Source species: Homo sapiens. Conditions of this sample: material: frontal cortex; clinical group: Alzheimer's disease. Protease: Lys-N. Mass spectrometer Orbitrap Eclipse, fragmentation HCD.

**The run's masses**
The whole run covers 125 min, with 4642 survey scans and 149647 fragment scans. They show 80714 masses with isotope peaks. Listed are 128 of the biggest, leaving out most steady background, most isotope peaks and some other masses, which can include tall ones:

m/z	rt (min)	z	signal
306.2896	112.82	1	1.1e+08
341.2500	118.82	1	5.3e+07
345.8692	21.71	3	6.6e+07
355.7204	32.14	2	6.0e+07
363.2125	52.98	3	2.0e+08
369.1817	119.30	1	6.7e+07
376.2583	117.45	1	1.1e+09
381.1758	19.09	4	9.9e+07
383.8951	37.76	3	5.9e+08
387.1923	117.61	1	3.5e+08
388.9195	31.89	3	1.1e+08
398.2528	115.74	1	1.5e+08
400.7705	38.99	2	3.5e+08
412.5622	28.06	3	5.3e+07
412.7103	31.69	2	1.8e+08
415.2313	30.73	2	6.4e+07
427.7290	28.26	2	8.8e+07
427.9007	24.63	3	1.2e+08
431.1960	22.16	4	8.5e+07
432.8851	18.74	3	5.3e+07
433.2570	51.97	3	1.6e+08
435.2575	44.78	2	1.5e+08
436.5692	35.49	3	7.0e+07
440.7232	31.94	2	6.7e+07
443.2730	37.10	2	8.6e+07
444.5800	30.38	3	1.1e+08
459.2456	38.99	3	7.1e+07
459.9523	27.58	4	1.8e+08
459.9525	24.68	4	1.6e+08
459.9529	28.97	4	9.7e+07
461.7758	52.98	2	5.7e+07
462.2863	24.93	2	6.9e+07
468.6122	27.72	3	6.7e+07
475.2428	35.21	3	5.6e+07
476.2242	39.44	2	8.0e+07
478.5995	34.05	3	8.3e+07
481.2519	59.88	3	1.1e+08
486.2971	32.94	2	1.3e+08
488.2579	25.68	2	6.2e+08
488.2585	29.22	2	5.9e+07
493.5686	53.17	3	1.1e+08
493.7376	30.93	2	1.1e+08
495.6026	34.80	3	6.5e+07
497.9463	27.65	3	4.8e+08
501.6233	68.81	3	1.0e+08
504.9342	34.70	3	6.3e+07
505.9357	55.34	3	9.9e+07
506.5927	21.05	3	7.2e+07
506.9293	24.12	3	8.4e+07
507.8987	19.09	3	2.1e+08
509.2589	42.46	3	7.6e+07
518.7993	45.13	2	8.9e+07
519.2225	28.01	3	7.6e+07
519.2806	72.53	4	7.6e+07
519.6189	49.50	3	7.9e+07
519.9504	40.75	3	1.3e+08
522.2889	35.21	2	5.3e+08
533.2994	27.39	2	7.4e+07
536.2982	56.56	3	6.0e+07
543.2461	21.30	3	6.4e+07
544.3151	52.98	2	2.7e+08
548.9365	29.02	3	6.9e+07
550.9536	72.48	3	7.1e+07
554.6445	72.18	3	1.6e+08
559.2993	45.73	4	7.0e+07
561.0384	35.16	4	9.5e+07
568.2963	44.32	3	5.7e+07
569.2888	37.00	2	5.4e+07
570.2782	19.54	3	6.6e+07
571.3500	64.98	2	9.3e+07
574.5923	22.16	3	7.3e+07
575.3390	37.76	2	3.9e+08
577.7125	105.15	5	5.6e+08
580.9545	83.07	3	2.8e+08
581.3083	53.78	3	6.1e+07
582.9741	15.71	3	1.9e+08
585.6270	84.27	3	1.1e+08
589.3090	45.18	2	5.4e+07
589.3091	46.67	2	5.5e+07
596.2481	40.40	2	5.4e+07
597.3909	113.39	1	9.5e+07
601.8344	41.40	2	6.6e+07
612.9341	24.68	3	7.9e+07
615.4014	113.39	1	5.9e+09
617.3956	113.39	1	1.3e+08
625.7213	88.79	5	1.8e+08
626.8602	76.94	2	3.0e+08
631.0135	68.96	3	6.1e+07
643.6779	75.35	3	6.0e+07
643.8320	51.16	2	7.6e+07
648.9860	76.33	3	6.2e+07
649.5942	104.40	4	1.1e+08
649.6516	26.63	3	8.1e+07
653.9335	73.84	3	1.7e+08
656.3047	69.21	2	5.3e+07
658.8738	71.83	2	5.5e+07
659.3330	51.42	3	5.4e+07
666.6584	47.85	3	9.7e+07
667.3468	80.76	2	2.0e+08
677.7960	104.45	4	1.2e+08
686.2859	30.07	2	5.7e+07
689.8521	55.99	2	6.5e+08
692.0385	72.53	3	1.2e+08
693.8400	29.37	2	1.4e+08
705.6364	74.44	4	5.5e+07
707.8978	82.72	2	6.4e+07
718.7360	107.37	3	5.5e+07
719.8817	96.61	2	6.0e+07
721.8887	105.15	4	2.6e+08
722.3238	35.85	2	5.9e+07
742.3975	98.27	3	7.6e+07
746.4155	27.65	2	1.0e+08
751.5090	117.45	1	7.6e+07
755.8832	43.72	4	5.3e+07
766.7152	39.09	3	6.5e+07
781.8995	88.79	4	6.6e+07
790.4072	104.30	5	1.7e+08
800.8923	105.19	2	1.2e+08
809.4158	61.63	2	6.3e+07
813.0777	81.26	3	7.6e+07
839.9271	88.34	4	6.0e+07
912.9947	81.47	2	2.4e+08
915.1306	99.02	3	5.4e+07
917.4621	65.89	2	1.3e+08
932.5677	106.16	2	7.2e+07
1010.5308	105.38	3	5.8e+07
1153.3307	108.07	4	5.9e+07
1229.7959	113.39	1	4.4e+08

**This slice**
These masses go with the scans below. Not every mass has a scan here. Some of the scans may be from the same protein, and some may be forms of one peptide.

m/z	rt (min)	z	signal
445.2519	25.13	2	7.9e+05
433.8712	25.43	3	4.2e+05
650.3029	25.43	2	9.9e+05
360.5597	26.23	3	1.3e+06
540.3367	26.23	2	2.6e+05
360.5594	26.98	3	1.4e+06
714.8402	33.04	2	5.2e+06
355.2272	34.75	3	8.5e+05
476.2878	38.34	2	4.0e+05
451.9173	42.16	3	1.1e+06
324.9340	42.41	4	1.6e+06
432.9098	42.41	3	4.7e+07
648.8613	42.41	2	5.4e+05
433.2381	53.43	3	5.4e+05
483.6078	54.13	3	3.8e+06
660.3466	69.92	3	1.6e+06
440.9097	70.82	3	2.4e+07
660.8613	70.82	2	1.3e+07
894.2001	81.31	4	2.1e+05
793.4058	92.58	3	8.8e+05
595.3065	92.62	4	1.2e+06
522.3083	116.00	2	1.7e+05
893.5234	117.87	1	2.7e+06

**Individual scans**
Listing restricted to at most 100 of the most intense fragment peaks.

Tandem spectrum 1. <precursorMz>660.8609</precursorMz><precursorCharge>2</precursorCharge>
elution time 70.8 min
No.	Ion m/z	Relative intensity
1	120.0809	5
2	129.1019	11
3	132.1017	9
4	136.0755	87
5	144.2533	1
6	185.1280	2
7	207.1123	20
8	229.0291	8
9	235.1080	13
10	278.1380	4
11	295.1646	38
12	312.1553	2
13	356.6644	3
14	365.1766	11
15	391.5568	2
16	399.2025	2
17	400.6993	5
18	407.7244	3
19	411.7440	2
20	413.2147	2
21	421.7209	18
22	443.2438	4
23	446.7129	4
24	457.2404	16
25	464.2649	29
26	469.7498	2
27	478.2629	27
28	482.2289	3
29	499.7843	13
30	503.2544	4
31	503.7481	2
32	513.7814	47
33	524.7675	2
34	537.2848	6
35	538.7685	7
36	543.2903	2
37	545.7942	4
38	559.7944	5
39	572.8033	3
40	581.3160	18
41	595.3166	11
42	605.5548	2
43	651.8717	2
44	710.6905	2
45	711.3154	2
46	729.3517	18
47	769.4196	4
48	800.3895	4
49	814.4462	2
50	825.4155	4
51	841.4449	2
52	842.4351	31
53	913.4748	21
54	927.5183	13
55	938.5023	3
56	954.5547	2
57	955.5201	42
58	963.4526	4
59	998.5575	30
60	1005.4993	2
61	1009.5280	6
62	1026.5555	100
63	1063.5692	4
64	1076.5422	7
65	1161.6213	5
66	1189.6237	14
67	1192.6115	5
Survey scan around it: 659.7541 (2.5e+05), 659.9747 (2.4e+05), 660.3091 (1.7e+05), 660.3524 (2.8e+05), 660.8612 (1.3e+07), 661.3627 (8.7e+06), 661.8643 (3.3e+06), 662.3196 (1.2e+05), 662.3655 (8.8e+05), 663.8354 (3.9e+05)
Fragment matches: 1026.56 is b9 | 136.08 is imm. Y | 513.78 is b9++ | 955.52 is b8 | 295.16 is y2 | 842.44 is b7 | 998.56 is a9 | 478.26 is b8++ | 207.11 is int(AY-CO) | 421.72 is b7++ | 729.35 is b6 | 1189.62 is b10 | 927.52 is a8 | 235.11 is int(AY) | 365.18 is b6++ | 595.32 is b10++ | 132.10 is y1 | 1009.53 is b9-NH3 | 1161.62 is a10 | 1192.61 is y10 | 1063.57 is y9 | 825.42 is b7-NH3 | 356.66 is b6-NH3++ | 469.75 is b8-NH3++ | 185.13 is int(IA) | 543.29 is b4
Best match: KEERADLIAYL
Confidence in the match: very high

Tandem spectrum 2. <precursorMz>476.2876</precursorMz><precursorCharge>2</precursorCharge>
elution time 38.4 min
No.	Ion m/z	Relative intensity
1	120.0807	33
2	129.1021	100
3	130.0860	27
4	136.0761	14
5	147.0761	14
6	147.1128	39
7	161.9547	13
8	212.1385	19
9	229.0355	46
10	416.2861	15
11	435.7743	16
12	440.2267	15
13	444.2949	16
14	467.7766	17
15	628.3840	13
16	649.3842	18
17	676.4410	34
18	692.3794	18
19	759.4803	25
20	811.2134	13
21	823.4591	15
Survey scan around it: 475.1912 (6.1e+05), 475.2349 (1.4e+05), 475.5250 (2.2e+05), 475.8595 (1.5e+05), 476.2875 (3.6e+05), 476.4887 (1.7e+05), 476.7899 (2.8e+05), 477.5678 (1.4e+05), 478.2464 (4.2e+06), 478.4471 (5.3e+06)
Fragment matches: 129.10 is y1-H2O | 147.11 is y1 | 676.44 is y6 | 120.08 is imm. F | 130.09 is y1-NH3 | 759.48 is y7-CH4SO | 212.14 is b2-CH4SO | 692.38 is b6 | 467.78 is precursor-NH3++ | 416.29 is y4 | 628.38 is b6-CH4SO
Best match: KM[Oxidation]IFVGIK
Confidence in the match: very high

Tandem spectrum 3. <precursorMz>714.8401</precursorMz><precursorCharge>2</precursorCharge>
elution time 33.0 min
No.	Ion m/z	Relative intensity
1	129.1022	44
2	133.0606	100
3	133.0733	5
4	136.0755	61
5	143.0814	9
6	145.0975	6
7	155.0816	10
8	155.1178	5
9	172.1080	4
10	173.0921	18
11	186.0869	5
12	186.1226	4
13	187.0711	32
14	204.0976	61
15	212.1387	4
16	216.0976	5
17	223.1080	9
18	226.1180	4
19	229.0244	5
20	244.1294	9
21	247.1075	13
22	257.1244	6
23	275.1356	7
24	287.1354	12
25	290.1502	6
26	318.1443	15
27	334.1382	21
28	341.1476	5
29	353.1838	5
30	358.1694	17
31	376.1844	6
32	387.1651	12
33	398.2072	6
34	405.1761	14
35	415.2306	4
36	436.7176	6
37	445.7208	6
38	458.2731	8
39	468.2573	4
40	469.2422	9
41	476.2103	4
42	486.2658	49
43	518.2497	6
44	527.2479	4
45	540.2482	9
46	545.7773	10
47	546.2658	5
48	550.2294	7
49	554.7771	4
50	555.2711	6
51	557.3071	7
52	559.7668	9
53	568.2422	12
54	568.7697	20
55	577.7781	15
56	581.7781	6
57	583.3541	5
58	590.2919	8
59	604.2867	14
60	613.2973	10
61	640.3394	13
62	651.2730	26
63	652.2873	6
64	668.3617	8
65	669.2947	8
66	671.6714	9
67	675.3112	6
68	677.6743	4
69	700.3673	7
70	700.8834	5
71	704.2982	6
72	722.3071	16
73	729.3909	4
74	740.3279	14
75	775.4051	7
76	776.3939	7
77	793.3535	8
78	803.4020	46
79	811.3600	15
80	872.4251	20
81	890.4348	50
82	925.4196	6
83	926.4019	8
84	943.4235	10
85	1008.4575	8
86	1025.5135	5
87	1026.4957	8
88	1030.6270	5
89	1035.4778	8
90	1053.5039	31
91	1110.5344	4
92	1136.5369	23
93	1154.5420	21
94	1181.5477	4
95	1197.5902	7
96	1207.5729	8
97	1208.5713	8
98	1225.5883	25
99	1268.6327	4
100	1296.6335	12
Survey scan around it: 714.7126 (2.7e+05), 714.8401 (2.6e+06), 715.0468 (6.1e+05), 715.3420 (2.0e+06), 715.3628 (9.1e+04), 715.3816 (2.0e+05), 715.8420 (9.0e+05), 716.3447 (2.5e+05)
Fragment matches: 133.06 is y1 | 136.08 is imm. Y | 204.10 is y2 | 890.43 is b9 | 486.27 is b5 | 803.40 is b8 | 187.07 is y2-NH3 | 1053.50 is b10 | 1225.59 is b12 | 1136.54 is b11-H2O | 1154.54 is b11 | 568.77 is b11-H2O++ | 872.43 is b9-H2O | 173.09 is int(TA) | 358.17 is y4-H2O | 318.14 is int(PGY) | 577.78 is b11++ | 405.18 is int(PGYS) | 604.29 is b12-H2O++ | 640.34 is b7 | 1296.63 is b13 | 287.14 is int(TGQ) | 568.24 is int(PGYSY) | 613.30 is b12++ | 155.08 is int(PG) | 943.42 is y9 | 469.24 is b5-NH3 | 244.13 is int(TAA) | 143.08 is int(AA) | 926.40 is y9-NH3 | 1035.48 is b10-H2O | 1208.57 is b12-NH3 | 458.27 is a5 | 1207.57 is b12-H2O | 1197.59 is a12 | 775.41 is a8 | 275.14 is y3 | 518.25 is b10-H2O++ | 398.21 is b4-NH3 | 445.72 is b9++ | 376.18 is y4 | 436.72 is b9-H2O++ | 145.10 is int(TA-CO) | 257.12 is y3-H2O | 925.42 is y9-H2O | 186.09 is y2-H2O | 468.26 is b5-H2O | 212.14 is b2-H2O | 226.12 is int(APG) | 415.23 is b4 | 527.25 is b10++ | 1268.63 is a13
Best match: KTGQAPGYSYTAAN
Confidence in the match: very high

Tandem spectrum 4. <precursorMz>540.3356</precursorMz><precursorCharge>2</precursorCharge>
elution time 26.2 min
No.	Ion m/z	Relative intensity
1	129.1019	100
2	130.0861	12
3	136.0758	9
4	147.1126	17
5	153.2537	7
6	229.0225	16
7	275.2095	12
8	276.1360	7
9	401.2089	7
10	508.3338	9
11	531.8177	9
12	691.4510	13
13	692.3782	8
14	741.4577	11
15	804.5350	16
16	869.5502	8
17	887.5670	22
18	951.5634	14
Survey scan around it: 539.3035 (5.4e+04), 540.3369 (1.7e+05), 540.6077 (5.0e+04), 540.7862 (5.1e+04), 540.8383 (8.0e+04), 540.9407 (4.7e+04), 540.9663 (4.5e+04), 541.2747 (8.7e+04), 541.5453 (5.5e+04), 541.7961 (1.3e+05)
Against scan 2, the neutral mass is about 128.10 Da heavier. The peaks in common include that scan's b6 and y1. Shifted by that mass: scan 2's y6 to 804.54 (y7 here).
Fragment matches: 129.10 is y1-H2O | 887.57 is y8-CH4SO | 147.11 is y1 | 804.54 is y7 | 951.56 is y8 | 691.45 is y6 | 275.21 is y2 | 130.09 is y1-NH3 | 531.82 is precursor-NH3++ | 508.33 is precursor-CH4SO++ | 692.38 is b6 | 276.14 is b2
Best match: KM[Oxidation]IFVGIKK
Confidence in the match: very high

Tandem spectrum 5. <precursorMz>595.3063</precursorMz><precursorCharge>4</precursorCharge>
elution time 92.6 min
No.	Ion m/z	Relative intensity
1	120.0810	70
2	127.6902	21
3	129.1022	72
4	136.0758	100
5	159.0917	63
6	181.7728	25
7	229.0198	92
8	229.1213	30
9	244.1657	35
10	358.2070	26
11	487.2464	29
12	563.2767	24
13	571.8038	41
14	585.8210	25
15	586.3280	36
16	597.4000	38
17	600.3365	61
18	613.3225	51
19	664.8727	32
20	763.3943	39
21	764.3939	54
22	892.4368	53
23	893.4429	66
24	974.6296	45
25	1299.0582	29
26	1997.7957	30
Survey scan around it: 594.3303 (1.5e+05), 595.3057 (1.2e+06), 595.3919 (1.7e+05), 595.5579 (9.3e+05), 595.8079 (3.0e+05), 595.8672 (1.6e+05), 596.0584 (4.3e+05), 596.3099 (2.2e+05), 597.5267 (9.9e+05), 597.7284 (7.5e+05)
Fragment matches: 136.08 is imm. Y | 129.10 is y1-H2O | 159.09 is imm. W | 600.34 is y5 | 892.44 is y7 | 613.32 is b11-NH3++ | 763.39 is y6 | 244.17 is y2 | 487.25 is y4 | 358.21 is y3 | 563.28 is y19++++
Best match: KNKGIIWGEDTLMEYLENPK
Confidence in the match: high

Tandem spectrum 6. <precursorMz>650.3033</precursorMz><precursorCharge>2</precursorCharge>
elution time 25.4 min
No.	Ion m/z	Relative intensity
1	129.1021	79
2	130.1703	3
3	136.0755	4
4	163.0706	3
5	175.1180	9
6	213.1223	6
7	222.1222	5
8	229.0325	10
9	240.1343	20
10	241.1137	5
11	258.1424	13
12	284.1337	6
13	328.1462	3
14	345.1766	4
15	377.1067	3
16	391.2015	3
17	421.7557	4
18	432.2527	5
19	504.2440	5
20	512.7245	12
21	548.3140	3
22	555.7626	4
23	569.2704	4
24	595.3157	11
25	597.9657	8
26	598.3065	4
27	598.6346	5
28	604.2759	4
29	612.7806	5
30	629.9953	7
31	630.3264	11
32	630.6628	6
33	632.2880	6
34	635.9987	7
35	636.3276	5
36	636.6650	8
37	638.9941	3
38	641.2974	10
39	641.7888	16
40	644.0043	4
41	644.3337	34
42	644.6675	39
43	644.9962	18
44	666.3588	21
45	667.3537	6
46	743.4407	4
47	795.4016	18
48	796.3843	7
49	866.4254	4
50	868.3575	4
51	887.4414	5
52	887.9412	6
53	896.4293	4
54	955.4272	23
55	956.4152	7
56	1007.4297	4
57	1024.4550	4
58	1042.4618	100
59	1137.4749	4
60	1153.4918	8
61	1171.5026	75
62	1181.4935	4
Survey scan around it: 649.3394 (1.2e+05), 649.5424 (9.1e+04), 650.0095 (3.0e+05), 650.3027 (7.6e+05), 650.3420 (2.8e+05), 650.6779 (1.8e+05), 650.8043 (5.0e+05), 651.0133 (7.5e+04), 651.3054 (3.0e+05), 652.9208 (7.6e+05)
Fragment matches: 1042.46 is y9 | 1171.50 is y10 | 955.43 is y8 | 666.36 is y6 | 240.13 is b2-H2O | 795.40 is y7 | 641.79 is precursor-NH3++ | 258.14 is b2 | 512.72 is b8++ | 595.32 is y5 | 641.30 is precursor-H2O++ | 1153.49 is y10-H2O | 612.78 is b10++ | 432.25 is y4 | 241.11 is b2-NH3 | 136.08 is imm. Y | 569.27 is b9++ | 1007.43 is b8-NH3 | 1024.46 is b8 | 604.28 is b10-NH3++ | 345.18 is b3 | 868.36 is b7 | 328.15 is b3-NH3 | 163.07 is y2
Best match: KESC[Carbamidomethyl]EAYRLSG
Confidence in the match: very high

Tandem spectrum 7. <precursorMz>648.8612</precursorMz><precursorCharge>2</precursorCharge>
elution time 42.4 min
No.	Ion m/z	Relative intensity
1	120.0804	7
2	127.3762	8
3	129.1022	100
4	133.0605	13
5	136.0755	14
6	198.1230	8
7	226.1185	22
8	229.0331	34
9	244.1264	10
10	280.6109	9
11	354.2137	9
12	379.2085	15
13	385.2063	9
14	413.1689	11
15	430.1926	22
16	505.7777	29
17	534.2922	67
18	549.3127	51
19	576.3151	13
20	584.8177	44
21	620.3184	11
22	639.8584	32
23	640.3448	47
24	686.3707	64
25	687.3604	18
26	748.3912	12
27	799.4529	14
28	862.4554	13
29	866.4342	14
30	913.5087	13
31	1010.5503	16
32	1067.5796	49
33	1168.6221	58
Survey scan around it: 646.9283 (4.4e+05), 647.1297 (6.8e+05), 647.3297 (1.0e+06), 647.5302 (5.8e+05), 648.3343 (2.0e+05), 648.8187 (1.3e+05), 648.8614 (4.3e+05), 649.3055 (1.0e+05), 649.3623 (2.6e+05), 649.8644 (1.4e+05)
Fragment matches: 534.29 is y10++ | 686.37 is y6 | 1168.62 is y11 | 549.31 is y5 | 1067.58 is y10 | 640.34 is precursor-NH3++ | 584.82 is y11++ | 639.86 is precursor-H2O++ | 505.78 is y9++ | 1010.55 is y9 | 379.21 is y3 | 799.45 is y7 | 913.51 is y8 | 120.08 is imm. F
Best match: KTGPNLHGLFGR
Confidence in the match: very high

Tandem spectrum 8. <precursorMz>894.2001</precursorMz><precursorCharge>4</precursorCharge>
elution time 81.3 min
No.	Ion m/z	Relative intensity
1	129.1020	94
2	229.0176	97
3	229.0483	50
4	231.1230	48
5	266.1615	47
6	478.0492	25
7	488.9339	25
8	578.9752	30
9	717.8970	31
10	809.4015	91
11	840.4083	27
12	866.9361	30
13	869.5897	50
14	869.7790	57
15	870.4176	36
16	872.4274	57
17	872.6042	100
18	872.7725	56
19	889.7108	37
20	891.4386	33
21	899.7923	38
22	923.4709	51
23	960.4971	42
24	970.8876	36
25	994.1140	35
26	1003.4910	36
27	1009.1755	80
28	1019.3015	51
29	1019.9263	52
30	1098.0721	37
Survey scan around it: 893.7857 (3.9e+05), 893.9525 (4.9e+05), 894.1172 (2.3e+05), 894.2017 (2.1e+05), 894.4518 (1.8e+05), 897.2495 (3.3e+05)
Fragment matches: nothing assigned
Best match: not identified

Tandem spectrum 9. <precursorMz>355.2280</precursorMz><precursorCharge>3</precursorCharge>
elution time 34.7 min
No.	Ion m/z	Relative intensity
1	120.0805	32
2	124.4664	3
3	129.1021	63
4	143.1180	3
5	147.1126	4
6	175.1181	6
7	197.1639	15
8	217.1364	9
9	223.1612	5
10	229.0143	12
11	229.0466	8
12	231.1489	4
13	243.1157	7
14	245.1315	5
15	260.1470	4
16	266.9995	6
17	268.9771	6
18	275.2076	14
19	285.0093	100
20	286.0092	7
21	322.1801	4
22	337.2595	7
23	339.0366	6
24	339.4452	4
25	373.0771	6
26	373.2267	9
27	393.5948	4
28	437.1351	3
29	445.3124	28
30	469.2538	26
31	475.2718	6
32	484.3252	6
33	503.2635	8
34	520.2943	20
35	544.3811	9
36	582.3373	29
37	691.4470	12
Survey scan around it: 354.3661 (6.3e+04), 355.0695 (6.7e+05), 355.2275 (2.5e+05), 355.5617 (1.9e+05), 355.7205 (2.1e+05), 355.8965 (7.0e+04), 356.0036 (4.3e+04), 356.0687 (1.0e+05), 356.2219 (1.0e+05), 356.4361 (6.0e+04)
Against scan 4, the neutral mass is about 15.99 Da lighter. The peaks in common include scan 4's y1, y2 and y6.
Fragment matches: 129.10 is y1-H2O | 120.08 is imm. F | 445.31 is y4 | 520.29 is b4 | 275.21 is y2 | 691.45 is y6 | 544.38 is y5 | 373.23 is b3 | 503.26 is b4-NH3 | 243.12 is b2-NH3 | 223.16 is y4++ | 147.11 is y1
Best match: KMIFVGIKK
Confidence in the match: very high

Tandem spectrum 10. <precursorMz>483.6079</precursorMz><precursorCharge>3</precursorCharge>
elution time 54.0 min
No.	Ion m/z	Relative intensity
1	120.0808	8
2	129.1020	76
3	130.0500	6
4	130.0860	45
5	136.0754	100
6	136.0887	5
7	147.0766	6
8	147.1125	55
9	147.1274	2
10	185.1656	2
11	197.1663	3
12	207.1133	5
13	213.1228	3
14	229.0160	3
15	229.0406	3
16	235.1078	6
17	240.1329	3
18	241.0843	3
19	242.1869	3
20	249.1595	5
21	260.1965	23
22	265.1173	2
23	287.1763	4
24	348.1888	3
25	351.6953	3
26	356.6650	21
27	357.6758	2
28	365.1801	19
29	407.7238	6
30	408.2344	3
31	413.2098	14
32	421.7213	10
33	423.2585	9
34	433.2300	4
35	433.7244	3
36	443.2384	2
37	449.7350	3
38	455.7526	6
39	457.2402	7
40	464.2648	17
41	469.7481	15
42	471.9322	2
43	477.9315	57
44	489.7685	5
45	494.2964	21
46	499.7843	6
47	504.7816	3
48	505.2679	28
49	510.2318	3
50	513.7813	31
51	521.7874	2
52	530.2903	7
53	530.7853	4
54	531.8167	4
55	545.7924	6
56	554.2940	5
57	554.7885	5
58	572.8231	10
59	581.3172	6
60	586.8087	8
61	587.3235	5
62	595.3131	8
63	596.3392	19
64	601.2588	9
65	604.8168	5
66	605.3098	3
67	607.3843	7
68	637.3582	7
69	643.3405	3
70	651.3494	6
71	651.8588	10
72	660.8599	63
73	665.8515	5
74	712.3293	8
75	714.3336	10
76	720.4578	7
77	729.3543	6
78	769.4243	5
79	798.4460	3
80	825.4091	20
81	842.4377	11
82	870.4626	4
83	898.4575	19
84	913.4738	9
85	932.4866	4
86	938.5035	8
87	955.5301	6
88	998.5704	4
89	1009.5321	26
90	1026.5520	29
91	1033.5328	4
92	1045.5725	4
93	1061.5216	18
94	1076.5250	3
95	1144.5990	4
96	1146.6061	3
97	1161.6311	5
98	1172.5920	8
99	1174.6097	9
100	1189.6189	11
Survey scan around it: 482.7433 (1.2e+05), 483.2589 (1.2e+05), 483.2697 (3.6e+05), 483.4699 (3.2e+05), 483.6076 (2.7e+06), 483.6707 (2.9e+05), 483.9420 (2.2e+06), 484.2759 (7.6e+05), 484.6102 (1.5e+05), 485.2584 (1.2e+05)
Compared with scan 1, the neutral mass is about 128.09 Da heavier. The peaks in common include that scan's b6++, b7, b7++, b8, b9, b9++, b10 and b10++. Shifted by that mass: that scan's y1 to 260.20 (y2 here), y2 to 423.26 (y3 here).
Fragment matches: 136.08 is imm. Y | 129.10 is y1-H2O | 660.86 is y11++ | 477.93 is precursor-NH3+++ | 147.11 is y1 | 130.09 is y1-NH3 | 513.78 is b9++ | 1026.55 is b9 | 505.27 is b9-NH3++ | 1009.53 is b9-NH3 | 260.20 is y2 | 356.67 is b6-NH3++ | 494.30 is y4 | 825.41 is b7-NH3 | 596.34 is y10++ | 365.18 is b6++ | 469.75 is b8-NH3++ | 413.21 is b7-NH3++ | 1189.62 is b10 | 842.44 is b7 | 651.86 is b11++ | 421.72 is b7++ | 423.26 is y3 | 712.33 is b6-NH3 | 586.81 is b10-NH3++ | 595.31 is b10++ | 1172.59 is b10-NH3 | 938.50 is b8-NH3 | 607.38 is y5 | 720.46 is y6 | 729.35 is b6 | 235.11 is int(AY) | 955.53 is b8 | 207.11 is int(AY-CO) | 1161.63 is a10 | 531.82 is y9++ | 242.19 is y2-H2O | 504.78 is b9-H2O++ | 643.34 is b11-NH3++ | 240.13 is b2-H2O | 348.19 is int(IAY)
Best match: KEERADLIAYLK
Confidence in the match: very high

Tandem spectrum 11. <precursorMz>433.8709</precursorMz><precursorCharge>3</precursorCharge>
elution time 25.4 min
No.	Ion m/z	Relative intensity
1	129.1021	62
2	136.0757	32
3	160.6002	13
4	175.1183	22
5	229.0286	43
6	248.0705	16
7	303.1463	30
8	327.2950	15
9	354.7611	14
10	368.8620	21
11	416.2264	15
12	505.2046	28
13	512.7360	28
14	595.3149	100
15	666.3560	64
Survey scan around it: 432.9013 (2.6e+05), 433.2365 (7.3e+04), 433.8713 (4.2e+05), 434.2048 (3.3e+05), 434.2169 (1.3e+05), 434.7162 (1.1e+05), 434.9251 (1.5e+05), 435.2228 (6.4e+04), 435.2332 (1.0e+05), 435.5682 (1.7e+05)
Same neutral mass as scan 6, in a different charge state and at about the same time. Shared peaks include scan 6's b8++, y5 and y6.
Fragment matches: 595.31 is y5 | 666.36 is y6 | 136.08 is imm. Y | 505.20 is b4 | 512.74 is b8++ | 248.07 is int(SC[Carbamidomethyl])
Best match: KESC[Carbamidomethyl]EAYRLSG
Confidence in the match: high

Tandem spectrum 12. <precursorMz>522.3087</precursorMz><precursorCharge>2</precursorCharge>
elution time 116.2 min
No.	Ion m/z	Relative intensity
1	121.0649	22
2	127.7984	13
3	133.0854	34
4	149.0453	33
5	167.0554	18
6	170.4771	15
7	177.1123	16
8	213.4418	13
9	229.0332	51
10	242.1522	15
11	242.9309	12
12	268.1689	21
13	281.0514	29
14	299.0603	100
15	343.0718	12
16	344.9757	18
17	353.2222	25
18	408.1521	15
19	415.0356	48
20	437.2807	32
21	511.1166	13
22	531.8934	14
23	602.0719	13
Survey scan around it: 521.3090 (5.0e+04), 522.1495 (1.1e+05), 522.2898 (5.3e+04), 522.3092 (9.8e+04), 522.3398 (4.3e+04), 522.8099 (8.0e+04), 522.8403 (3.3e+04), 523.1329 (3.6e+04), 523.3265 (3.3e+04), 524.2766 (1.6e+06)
Fragment matches: nothing assigned
Best match: none found

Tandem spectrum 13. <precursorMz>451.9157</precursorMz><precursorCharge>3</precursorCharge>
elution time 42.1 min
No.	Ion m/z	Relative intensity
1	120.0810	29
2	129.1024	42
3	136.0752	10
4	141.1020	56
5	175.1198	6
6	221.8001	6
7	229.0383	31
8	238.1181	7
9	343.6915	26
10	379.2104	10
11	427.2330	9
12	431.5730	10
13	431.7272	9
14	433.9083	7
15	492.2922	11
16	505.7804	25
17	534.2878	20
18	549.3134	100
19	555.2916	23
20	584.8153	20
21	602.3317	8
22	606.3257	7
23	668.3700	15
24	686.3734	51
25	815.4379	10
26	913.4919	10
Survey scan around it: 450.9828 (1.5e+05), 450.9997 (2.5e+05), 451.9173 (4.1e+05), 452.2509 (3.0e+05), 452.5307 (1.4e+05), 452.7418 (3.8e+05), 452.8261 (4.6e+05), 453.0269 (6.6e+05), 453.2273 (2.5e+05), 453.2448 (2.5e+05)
Compared with scan 7, the neutral mass is about 57.02 Da heavier. The peaks in common include scan 7's y3, y5, y6, y8, y9++, y10++ and y11++.
Fragment matches: 549.31 is y5 | 686.37 is y6 | 120.08 is imm. F | 343.69 is y6++ | 505.78 is y9++ | 555.29 is b5 | 584.82 is y11++ | 534.29 is y10++ | 668.37 is b6 | 492.29 is y4 | 913.49 is y8 | 379.21 is y3 | 431.73 is b8++ | 175.12 is y1
Best match: [Carbamidomethyl]-KTGPNLHGLFGR
Confidence in the match: moderate
Could also be: K[Carbamidomethyl]TGPNLHGLFGR [very low]
Too few site-determining ions to place the modification firmly.

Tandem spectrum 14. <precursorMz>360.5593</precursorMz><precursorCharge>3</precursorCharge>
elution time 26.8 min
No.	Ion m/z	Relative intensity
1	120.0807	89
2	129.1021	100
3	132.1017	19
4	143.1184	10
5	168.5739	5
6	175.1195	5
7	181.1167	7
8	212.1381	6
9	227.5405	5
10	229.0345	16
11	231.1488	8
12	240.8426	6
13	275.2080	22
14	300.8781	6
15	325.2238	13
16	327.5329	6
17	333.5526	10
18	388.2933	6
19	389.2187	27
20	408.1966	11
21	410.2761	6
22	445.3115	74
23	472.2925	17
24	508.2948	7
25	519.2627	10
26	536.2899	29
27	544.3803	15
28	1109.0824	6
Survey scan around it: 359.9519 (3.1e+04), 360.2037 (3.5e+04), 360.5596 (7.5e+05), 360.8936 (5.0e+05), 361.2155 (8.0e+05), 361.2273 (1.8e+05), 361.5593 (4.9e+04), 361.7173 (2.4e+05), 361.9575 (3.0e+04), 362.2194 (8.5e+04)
Compared with scan 9, this peptide measures about 15.99 Da heavier. Shared peaks include that scan's y2, y4 and y5. Moved by the same mass: scan 9's b3 to 389.22, b4 to 536.29.
Fragment matches: 129.10 is y1-H2O | 120.08 is imm. F | 445.31 is y4 | 536.29 is b4 | 389.22 is b3 | 275.21 is y2 | 472.29 is b4-CH4SO | 544.38 is y5 | 325.22 is b3-CH4SO | 408.20 is int(M[Oxidation]IF) | 519.26 is b4-NH3 | 508.29 is a4 | 212.14 is b2-CH4SO | 388.29 is y3
Best match: KM[Oxidation]IFVGIKK
Confidence in the match: very high

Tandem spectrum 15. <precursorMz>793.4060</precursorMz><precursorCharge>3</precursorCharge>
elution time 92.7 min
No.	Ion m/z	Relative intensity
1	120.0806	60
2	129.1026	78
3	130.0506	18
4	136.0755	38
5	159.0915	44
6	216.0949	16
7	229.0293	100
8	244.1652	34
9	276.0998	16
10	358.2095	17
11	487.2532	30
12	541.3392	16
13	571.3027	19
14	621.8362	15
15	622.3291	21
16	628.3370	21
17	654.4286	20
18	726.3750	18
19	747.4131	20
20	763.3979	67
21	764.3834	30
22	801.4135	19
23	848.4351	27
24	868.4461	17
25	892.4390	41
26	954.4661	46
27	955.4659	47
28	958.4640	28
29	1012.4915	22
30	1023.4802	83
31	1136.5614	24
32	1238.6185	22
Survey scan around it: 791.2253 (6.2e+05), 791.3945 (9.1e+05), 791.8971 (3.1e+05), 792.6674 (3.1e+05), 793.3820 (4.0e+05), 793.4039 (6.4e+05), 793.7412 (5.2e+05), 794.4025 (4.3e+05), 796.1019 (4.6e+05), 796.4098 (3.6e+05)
Same neutral mass as scan 5, in a different charge state and at about the same time. Recurring here: that scan's y2, y3, y4, y6 and y7.
Fragment matches: 1023.48 is y8 | 129.10 is y1-H2O | 763.40 is y6 | 159.09 is imm. W | 892.44 is y7 | 136.08 is imm. Y | 244.17 is y2 | 487.25 is y4 | 1136.56 is y9 | 654.43 is b6 | 571.30 is b10++ | 358.21 is y3 | 541.34 is b5
Best match: KNKGIIWGEDTLMEYLENPK
Confidence in the match: very high

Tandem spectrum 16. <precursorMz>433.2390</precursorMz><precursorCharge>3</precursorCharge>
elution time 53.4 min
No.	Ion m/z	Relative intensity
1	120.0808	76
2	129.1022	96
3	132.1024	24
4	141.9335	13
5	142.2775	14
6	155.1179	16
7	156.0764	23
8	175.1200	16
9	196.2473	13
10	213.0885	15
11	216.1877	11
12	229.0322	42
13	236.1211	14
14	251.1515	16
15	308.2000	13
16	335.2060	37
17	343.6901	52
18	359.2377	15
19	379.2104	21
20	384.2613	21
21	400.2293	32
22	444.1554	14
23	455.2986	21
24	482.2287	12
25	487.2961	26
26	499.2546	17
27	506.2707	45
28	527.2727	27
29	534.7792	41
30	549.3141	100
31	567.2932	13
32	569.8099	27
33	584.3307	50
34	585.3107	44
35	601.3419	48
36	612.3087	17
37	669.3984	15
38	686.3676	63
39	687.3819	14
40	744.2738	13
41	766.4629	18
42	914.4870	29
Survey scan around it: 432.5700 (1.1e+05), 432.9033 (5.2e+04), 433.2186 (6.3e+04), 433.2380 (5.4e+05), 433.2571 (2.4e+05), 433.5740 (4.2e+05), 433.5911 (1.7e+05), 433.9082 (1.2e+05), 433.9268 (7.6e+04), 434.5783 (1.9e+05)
Relative to scan 7, this peptide measures about 0.99 Da heavier. Shared peaks include scan 7's y3, y5 and y6. Moved by the same mass, divided by the ion's charge: scan 7's y8 to 914.49, y9++ to 506.27, y10++ to 534.78, y11++ to 585.31.
Fragment matches: 549.31 is y5 | 120.08 is imm. F | 686.37 is y6 | 343.69 is y6++ | 506.27 is y9++ | 585.31 is y11++ | 534.78 is y10++ | 400.23 is y7++ | 914.49 is y8 | 379.21 is y3 | 499.25 is b5 | 175.12 is y1 | 251.15 is int(LH) | 213.09 is int(PN[Deamidated]) | 482.23 is b5-NH3
Best match: KTGPN[Deamidated]LHGLFGR
Confidence in the match: very high

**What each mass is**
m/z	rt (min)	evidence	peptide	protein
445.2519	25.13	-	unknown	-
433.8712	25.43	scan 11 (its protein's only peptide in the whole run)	KESC[Carbamidomethyl]EAYRLSG	CNTNAP1 (rests on one peptide)
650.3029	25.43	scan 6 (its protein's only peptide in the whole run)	KESC[Carbamidomethyl]EAYRLSG	CNTNAP1 (rests on one peptide)
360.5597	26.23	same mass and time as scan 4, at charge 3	KM[Oxidation]IFVGIKK	CYCS
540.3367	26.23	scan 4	KM[Oxidation]IFVGIKK	CYCS
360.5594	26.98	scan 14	KM[Oxidation]IFVGIKK	CYCS
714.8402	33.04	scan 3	KTGQAPGYSYTAAN	CYCS
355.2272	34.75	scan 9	KMIFVGIKK	CYCS
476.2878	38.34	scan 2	KM[Oxidation]IFVGIK	CYCS
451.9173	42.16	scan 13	[Carbamidomethyl]-KTGPNLHGLFGR (site uncertain)	CYCS
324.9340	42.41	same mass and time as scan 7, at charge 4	KTGPNLHGLFGR	CYCS
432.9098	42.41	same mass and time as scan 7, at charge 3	KTGPNLHGLFGR	CYCS
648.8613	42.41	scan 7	KTGPNLHGLFGR	CYCS
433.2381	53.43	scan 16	KTGPN[Deamidated]LHGLFGR	CYCS
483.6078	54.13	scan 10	KEERADLIAYLK	CYCS
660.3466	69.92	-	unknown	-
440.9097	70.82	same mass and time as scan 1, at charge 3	KEERADLIAYL	CYCS
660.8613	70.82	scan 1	KEERADLIAYL	CYCS
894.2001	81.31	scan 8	unknown	-
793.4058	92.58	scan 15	KNKGIIWGEDTLMEYLENPK	CYCS
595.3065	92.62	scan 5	KNKGIIWGEDTLMEYLENPK	CYCS
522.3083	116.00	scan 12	unknown	-
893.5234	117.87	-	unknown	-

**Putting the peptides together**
- Scans 1, 2, 3, 4, 5, 7, 9, 10, 13, 14, 15 and 16: 7 peptides of Cytochrome c (CYCS, P99999). These scans cover residues 28-73 and 80-100 of its 105 residues.